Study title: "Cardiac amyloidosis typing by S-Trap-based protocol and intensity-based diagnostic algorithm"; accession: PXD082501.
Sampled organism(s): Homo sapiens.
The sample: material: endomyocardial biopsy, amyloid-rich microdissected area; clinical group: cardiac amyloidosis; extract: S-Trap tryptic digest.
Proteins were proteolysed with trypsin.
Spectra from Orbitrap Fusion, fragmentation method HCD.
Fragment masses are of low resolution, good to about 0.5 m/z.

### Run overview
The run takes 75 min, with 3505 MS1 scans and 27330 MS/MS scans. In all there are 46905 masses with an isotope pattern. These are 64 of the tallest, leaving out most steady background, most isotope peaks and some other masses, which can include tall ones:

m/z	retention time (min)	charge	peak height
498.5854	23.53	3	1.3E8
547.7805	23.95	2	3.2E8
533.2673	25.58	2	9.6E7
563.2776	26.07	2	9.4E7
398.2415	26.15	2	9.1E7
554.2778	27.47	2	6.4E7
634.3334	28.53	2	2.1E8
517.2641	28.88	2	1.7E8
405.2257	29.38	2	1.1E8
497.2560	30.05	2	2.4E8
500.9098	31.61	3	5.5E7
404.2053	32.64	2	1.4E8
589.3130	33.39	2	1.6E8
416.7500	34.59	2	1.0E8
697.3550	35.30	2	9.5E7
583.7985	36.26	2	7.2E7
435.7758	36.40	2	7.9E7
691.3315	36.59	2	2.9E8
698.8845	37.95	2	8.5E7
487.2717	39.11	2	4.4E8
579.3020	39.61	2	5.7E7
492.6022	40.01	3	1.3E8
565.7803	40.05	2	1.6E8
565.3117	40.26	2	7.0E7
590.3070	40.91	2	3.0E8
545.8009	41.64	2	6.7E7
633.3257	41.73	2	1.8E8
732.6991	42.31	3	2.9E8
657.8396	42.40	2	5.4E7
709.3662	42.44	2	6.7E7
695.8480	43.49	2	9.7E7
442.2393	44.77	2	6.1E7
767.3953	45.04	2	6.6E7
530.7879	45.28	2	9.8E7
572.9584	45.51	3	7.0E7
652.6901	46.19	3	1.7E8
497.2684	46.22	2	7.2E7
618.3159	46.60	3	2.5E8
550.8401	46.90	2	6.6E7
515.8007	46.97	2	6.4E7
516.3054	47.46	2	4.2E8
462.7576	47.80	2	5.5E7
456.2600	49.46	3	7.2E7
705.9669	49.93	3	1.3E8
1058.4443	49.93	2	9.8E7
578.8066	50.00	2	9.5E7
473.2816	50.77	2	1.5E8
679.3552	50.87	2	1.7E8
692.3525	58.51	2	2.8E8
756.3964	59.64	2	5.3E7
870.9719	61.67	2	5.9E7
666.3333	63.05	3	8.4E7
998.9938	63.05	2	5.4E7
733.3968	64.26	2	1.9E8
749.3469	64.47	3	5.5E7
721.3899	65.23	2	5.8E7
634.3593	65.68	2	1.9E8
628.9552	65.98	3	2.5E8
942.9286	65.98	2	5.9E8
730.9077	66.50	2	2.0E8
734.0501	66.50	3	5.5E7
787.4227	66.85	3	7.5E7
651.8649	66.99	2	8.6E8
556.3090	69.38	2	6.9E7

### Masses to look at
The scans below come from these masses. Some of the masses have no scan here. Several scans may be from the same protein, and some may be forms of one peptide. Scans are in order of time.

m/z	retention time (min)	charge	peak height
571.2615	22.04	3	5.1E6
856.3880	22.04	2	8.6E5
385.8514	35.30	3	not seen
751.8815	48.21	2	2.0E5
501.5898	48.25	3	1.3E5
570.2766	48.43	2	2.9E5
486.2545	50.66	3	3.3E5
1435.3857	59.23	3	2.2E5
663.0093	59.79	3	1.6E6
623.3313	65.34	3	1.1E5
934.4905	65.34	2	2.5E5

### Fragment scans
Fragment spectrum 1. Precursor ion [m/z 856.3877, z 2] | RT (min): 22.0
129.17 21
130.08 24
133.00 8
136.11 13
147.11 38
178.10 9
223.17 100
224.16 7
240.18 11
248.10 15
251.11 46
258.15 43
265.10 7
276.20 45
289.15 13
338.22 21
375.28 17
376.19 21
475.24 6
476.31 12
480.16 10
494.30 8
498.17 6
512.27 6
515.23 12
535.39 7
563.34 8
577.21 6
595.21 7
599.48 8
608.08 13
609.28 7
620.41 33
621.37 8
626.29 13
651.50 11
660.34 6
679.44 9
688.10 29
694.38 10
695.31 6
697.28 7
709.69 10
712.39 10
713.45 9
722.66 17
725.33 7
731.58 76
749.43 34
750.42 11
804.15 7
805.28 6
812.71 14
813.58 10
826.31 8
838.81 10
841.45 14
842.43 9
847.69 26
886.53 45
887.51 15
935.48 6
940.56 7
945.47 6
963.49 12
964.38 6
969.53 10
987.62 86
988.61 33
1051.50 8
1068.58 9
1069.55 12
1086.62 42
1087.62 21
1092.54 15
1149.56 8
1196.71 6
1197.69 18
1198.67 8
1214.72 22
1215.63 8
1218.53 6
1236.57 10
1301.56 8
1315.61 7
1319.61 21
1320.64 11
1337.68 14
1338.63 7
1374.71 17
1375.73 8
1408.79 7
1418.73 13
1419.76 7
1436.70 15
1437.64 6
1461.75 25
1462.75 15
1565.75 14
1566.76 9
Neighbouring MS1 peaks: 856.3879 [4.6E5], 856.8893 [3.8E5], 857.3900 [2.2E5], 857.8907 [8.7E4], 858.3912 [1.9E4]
Peaks accounted for: 129.17 [y1-H2O], 136.11 [Imm-Y], 147.11 [y1], 223.17 [a2], 251.11 [b2], 276.20 [y2], 338.22 [b3], 375.28 [y3], 476.31 [y4], 480.16 [b4-H2O], 494.30 [y9 2+], 498.17 [b4], 563.34 [y5], 608.08 [y11 2+], 620.41 [y6], 621.37 [y6 iso1], 626.29 [b5], 688.10 [y12 2+], 697.28 [a6], 725.33 [b6], 731.58 [y13 2+], 749.43 [y7], 750.42 [y7 iso1], 826.31 [b7], 847.69 [prec-H2O 2+], 886.53 [y8], 887.51 [y8 iso1], 935.48 [a8], 945.47 [b8-H2O], 963.49 [b8], 964.38 [b8 iso1], 969.53 [y9-H2O], 987.62 [y9], 988.61 [y9 iso1], 1068.58 [y10-H2O], 1069.55 [y10-NH3], 1086.62 [y10], 1087.62 [y10 iso1], 1092.54 [b9], 1149.56 [b10], 1196.71 [y11-H2O], 1197.69 [y11-NH3], 1198.67 [y11-NH3 iso1], 1214.72 [y11], 1215.63 [y11 iso1], 1218.53 [b11-H2O], 1236.57 [b11], 1319.61 [b12-H2O], 1320.64 [b12-H2O iso1], 1337.68 [b12], 1338.63 [b12 iso1], 1374.71 [y12], 1375.73 [y12 iso1], 1408.79 [a13], 1418.73 [b13-H2O], 1436.70 [b13], 1437.64 [b13 iso1], 1461.75 [y13], 1462.75 [y13 iso1], 1565.75 [b14], 1566.76 [b14 iso1]
Sequence: SYSC(cam)QVTHEGSTVEK 0.99

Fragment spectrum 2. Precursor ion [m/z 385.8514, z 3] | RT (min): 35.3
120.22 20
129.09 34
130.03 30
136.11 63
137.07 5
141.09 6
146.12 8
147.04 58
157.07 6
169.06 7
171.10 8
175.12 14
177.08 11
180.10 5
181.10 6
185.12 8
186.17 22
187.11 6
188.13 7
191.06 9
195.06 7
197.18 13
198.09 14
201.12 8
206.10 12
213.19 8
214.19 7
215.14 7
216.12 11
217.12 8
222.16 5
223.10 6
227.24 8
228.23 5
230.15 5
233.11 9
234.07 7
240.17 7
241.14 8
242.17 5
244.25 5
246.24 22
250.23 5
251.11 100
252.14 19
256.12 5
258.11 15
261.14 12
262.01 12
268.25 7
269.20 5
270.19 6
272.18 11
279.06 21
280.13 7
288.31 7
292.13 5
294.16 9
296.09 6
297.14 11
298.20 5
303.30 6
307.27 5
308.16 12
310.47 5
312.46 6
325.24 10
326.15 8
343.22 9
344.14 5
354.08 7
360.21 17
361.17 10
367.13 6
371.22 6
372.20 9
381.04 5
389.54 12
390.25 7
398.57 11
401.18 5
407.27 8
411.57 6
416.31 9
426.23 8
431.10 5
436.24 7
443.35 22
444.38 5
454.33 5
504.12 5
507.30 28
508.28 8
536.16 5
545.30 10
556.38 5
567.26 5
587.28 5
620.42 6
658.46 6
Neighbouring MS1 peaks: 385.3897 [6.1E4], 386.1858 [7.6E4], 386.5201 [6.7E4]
Peaks accounted for: 129.09 [y1-H2O], 136.11 [Imm-Y], 147.04 [y1], 246.24 [y2], 251.11 [a2], 261.14 [b2-H2O], 279.06 [b2], 325.24 [b5 2+], 343.22 [y3-NH3], 360.21 [y3], 398.57 [b6 2+], 407.27 [b3], 507.30 [y4], 508.28 [y4 iso1], 536.16 [b4], 620.42 [y5]
Sequence: DYQELM(ox)NVK 0.99

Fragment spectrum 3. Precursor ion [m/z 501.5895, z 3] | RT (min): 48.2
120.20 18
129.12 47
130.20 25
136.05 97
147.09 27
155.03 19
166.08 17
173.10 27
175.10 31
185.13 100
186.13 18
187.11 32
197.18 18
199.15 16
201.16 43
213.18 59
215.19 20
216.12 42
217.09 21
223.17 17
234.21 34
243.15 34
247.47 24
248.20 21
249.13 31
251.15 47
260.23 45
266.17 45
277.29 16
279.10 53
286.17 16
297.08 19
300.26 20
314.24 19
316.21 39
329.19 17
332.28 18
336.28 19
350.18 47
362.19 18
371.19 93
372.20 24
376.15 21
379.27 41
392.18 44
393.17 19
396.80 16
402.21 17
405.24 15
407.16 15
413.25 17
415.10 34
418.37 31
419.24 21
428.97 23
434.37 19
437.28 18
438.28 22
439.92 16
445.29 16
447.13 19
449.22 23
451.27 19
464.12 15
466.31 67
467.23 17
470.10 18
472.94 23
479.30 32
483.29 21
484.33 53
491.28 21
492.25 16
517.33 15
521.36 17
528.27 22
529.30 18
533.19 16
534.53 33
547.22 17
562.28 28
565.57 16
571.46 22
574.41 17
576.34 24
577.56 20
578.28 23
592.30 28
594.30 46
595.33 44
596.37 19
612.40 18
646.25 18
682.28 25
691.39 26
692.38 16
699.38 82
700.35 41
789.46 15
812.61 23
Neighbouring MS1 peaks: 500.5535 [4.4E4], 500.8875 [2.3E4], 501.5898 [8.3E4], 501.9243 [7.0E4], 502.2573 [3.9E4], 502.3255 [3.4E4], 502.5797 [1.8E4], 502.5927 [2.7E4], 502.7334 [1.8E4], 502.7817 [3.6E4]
Peaks accounted for: 136.05 [Imm-Y], 185.13 [a2], 213.18 [b2], 234.21 [y2], 350.18 [y6 2+], 371.19 [y3], 372.20 [y3 iso1], 376.15 [b3], 484.33 [y4], 491.28 [b4], 562.28 [b5], 612.40 [y5], 691.39 [b6], 699.38 [y6 or b12 2+]
Sequence: VLYDAEISQIHQS 0.99

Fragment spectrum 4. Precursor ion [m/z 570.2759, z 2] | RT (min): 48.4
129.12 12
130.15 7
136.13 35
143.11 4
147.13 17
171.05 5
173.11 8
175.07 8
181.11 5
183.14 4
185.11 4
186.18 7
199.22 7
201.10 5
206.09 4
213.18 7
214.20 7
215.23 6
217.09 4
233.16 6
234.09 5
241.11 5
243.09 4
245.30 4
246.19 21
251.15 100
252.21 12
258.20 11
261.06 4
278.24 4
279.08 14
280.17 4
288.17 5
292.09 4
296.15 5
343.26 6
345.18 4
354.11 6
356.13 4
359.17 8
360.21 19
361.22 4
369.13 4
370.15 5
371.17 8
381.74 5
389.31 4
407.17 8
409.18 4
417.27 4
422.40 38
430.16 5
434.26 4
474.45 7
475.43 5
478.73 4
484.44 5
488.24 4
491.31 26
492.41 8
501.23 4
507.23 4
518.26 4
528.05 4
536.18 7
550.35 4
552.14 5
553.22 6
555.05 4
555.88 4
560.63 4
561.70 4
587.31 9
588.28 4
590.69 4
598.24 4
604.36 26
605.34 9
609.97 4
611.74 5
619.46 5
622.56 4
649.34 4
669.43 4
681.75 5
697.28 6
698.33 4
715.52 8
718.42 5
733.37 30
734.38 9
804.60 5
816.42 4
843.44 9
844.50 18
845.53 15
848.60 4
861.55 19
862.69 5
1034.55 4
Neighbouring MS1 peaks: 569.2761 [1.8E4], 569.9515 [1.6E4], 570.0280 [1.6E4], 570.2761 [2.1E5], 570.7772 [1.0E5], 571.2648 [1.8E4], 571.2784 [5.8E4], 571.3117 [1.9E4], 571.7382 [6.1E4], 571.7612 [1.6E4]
Relative to scan 2, this peptide measures about 16.00 Da lighter. The peaks in common include scan 2's b2, b3, b4, y1, y2 and y3. Moved by the same mass: scan 2's y4 to 491.31, y5 to 604.36.
Peaks accounted for: 129.12 [y1-H2O], 136.13 [Imm-Y], 147.13 [y1], 246.19 [y2], 251.15 [a2], 261.06 [b2-H2O], 279.08 [b2], 343.26 [y3-NH3], 360.21 [y3], 361.22 [y3 iso1], 407.17 [b3], 422.40 [y7-H2O 2+], 491.31 [y4], 492.41 [y4 iso1], 518.26 [b4-H2O], 536.18 [b4], 587.31 [y5-NH3], 588.28 [y5-NH3 iso1], 604.36 [y5], 605.34 [y5 iso1], 649.34 [b5], 733.37 [y6], 734.38 [y6 iso1], 843.44 [y7-H2O], 844.50 [y7-NH3], 861.55 [y7], 862.69 [y7 iso1]
Sequence: DYQELMNVK 0.99

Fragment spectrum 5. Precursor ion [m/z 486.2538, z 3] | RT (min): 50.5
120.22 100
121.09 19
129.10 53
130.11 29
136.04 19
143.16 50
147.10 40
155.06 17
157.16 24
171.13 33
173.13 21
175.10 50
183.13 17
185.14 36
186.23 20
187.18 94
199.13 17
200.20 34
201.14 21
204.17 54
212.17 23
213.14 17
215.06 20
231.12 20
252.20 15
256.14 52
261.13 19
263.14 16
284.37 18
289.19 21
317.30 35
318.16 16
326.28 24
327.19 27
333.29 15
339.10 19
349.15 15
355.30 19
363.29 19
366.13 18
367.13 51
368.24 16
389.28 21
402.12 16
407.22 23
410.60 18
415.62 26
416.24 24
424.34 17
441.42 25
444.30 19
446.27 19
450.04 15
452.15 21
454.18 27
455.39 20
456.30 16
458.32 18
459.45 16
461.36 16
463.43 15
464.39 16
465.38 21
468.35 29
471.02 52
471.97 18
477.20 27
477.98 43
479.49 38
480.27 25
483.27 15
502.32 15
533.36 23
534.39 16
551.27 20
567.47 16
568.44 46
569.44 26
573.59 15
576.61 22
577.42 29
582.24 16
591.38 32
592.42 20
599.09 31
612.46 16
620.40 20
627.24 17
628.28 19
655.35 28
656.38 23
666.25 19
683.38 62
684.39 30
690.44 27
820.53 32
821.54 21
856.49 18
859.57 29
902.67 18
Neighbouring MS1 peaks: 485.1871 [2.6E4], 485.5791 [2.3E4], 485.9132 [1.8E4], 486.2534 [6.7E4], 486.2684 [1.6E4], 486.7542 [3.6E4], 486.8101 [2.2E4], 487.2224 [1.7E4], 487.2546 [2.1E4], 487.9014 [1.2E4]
Peaks accounted for: 129.10 [y1-H2O], 147.10 [y1], 204.17 [y2], 261.13 [y3], 366.13 [y9 2+], 568.44 [b6], 577.42 [y7], 599.09 [b14 2+]
Sequence: SKPGTPGTPGGATSGGK 0.95

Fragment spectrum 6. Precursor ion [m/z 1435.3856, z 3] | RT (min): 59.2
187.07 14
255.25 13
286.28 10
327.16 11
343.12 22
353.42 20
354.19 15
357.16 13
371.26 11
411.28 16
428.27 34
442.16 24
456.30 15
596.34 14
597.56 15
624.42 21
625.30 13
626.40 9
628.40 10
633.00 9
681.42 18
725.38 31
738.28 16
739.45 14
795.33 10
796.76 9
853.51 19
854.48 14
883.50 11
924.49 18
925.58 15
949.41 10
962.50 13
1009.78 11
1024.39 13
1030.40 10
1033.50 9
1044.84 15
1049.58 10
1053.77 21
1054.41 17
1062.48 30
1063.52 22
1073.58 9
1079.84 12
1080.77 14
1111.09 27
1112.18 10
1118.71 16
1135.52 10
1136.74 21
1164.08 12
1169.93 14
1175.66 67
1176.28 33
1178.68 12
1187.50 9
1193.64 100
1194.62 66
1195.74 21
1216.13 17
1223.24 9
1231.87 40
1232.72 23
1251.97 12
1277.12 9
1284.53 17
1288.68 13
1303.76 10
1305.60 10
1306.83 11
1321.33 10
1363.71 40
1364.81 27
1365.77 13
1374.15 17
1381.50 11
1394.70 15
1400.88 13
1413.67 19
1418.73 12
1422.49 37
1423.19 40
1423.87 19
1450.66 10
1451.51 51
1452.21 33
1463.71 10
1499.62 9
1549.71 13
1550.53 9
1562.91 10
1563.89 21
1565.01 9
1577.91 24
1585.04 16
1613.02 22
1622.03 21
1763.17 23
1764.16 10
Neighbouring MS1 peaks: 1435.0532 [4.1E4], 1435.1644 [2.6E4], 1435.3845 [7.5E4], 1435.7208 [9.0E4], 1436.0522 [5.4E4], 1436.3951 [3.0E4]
Peaks accounted for: -
Sequence: no peptide assigned

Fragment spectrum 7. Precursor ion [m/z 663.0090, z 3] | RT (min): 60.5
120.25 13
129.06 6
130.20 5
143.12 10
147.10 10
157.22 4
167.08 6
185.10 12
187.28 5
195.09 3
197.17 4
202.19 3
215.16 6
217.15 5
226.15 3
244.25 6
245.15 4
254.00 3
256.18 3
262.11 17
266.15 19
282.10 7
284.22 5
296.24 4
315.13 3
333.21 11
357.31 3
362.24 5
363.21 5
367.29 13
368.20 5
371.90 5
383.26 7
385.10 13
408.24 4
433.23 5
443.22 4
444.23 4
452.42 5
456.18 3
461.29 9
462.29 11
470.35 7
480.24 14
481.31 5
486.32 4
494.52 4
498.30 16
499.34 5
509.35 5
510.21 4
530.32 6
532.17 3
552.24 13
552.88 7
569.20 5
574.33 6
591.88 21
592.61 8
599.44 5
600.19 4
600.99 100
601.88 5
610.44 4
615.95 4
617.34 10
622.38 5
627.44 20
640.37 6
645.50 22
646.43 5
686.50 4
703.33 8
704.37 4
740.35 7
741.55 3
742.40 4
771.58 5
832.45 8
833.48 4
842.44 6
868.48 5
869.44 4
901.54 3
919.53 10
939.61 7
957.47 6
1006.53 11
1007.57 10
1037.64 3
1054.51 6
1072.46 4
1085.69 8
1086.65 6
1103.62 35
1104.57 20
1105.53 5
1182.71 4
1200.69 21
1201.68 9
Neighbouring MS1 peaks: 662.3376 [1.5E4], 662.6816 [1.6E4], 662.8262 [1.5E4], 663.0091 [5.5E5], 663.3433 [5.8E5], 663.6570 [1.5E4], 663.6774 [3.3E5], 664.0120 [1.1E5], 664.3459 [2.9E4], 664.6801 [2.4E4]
Peaks accounted for: 120.25 [Imm-F], 143.12 [b2], 147.10 [y1], 262.11 [y2], 333.21 [y3], 461.29 [y4], 509.35 [b6-H2O], 552.24 [y10 2+], 574.33 [y5], 591.88 [y11-H2O 2+], 600.99 [y11 2+], 640.37 [b7], 703.33 [y6], 704.37 [y6 iso1], 832.45 [y7], 833.48 [y7 iso1], 919.53 [y8], 1006.53 [y9], 1103.62 [y10], 1104.57 [y10 iso1], 1200.69 [y11], 1201.68 [y11 iso1]
Sequence: AAPSVTLFPPSSEELQAN(deam)K 0.99

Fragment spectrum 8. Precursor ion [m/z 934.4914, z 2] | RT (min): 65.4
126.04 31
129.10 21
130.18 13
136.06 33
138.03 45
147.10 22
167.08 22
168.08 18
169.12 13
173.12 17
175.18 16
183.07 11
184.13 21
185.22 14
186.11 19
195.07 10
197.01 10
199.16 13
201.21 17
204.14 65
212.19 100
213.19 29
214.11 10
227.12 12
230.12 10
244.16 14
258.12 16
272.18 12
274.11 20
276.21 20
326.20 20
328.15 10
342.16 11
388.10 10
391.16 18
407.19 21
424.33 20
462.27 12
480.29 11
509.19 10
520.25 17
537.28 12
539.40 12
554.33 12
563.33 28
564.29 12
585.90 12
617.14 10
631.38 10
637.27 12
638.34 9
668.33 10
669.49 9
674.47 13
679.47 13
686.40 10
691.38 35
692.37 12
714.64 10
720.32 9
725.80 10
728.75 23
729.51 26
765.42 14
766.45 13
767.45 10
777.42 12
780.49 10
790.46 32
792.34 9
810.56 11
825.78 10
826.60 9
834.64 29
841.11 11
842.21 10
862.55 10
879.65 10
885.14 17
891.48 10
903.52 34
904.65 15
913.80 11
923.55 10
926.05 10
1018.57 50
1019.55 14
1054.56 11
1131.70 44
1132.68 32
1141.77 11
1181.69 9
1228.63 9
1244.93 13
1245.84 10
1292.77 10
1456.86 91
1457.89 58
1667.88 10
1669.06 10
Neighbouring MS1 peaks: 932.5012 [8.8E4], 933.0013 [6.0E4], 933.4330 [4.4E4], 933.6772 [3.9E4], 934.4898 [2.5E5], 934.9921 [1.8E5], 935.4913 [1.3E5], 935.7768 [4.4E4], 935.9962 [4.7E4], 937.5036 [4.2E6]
Peaks accounted for: 129.10 [y1-H2O], 147.10 [y1], 173.12 [a2], 201.21 [b2], 276.21 [y2], 391.16 [y3], 462.27 [y4], 509.19 [b5], 563.33 [y5], 564.29 [y5 iso1], 691.38 [y6], 692.37 [y6 iso1], 720.32 [b7-NH3], 790.46 [y7], 834.64 [y15 2+], 885.14 [y16 2+], 903.52 [y8], 904.65 [y8 iso1], 1018.57 [y9], 1019.55 [y9 iso1], 1131.70 [y10], 1132.68 [y10 iso1], 1456.86 [y13], 1457.89 [y13 iso1], 1667.88 [y15], 1669.06 [y15 iso1]
Sequence: VTPNPDLLDLVQTADEK 0.99

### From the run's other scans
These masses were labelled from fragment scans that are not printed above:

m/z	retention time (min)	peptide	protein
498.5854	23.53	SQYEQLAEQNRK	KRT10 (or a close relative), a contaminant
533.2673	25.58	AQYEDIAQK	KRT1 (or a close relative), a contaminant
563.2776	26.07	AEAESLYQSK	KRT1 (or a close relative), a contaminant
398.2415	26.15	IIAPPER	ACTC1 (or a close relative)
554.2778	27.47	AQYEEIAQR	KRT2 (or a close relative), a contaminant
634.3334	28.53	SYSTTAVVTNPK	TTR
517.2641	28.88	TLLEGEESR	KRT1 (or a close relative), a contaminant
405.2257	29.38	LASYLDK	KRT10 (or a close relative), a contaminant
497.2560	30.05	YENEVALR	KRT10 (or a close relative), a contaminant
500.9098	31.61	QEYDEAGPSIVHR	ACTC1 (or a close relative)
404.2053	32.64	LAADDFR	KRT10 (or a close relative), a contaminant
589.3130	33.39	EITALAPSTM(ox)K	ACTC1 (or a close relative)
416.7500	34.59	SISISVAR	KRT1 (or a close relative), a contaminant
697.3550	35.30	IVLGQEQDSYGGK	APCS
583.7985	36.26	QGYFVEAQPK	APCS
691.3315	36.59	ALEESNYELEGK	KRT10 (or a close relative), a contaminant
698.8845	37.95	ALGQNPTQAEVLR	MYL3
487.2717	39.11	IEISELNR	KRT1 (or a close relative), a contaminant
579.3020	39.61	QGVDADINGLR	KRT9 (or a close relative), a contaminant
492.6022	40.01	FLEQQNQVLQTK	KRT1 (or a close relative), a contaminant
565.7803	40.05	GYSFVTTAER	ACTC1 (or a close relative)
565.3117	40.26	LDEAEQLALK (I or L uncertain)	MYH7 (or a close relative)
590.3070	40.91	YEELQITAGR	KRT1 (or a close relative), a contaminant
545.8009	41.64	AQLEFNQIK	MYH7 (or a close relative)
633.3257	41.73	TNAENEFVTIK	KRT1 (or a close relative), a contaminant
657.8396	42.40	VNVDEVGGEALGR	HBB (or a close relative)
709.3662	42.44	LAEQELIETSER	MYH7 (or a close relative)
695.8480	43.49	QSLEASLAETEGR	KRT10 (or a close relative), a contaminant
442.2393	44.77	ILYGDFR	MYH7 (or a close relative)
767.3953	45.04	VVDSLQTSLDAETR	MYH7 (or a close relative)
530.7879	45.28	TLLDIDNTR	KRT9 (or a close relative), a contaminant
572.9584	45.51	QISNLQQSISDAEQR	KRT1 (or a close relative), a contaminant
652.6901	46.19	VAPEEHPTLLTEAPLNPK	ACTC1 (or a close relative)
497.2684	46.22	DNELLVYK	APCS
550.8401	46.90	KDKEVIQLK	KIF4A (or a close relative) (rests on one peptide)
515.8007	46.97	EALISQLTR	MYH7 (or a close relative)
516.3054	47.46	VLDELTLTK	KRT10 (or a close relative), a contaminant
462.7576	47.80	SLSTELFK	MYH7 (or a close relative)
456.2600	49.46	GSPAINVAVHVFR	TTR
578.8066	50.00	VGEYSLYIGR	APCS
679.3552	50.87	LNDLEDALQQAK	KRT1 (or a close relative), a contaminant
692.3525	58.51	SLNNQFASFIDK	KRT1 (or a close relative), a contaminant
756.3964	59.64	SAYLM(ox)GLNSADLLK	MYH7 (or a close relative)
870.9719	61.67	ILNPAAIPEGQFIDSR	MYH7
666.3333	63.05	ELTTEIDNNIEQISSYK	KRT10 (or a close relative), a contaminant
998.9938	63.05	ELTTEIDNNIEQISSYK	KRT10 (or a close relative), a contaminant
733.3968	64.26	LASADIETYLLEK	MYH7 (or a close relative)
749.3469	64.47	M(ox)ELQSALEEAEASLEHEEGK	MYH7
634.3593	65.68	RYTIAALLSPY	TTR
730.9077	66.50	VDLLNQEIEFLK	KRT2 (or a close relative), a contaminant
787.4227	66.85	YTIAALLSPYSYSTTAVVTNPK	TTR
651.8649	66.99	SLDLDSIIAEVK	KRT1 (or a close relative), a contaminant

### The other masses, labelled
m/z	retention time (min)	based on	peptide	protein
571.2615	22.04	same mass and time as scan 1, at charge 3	SYSC(cam)QVTHEGSTVEK	IGLC2 (or a close relative)
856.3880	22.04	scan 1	SYSC(cam)QVTHEGSTVEK	IGLC2 (or a close relative)
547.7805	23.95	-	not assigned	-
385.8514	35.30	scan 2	DYQELM(ox)NVK	KRT2 (or a close relative), a contaminant
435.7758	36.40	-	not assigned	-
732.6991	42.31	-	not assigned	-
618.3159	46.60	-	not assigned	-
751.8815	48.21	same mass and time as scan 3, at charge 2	VLYDAEISQIHQS	KRT2 (or a close relative), a contaminant
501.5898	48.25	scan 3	VLYDAEISQIHQS	KRT2 (or a close relative), a contaminant
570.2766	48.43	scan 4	DYQELMNVK	KRT2 (or a close relative), a contaminant
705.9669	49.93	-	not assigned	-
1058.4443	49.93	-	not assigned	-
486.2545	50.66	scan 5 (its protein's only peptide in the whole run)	SKPGTPGTPGGATSGGK	MUC19 (rests on one peptide)
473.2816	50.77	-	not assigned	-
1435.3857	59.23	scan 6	not assigned	-
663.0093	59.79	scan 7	AAPSVTLFPPSSEELQAN(deam)K	IGLC2 (or a close relative)
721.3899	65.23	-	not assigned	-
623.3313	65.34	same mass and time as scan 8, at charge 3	VTPNPDLLDLVQTADEK	SYNPO
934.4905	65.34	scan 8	VTPNPDLLDLVQTADEK	SYNPO
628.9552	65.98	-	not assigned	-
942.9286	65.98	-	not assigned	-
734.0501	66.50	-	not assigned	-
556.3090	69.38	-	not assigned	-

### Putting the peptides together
- Scans 1 and 7: 2 peptides of Immunoglobulin lambda constant 2 (IGLC2, P0DOY2). These scans cover residues 5-23 and 84-98 of its 106 residues. Each could also come from a close relative.
- Scans 2, 3 and 4: 2 peptides of Keratin, type II cytoskeletal 2 epidermal (KRT2, P35908), a common contaminant. These scans cover residues 315-327 and 462-470 of its 639 residues. 1 of the peptides could also come from a close relative.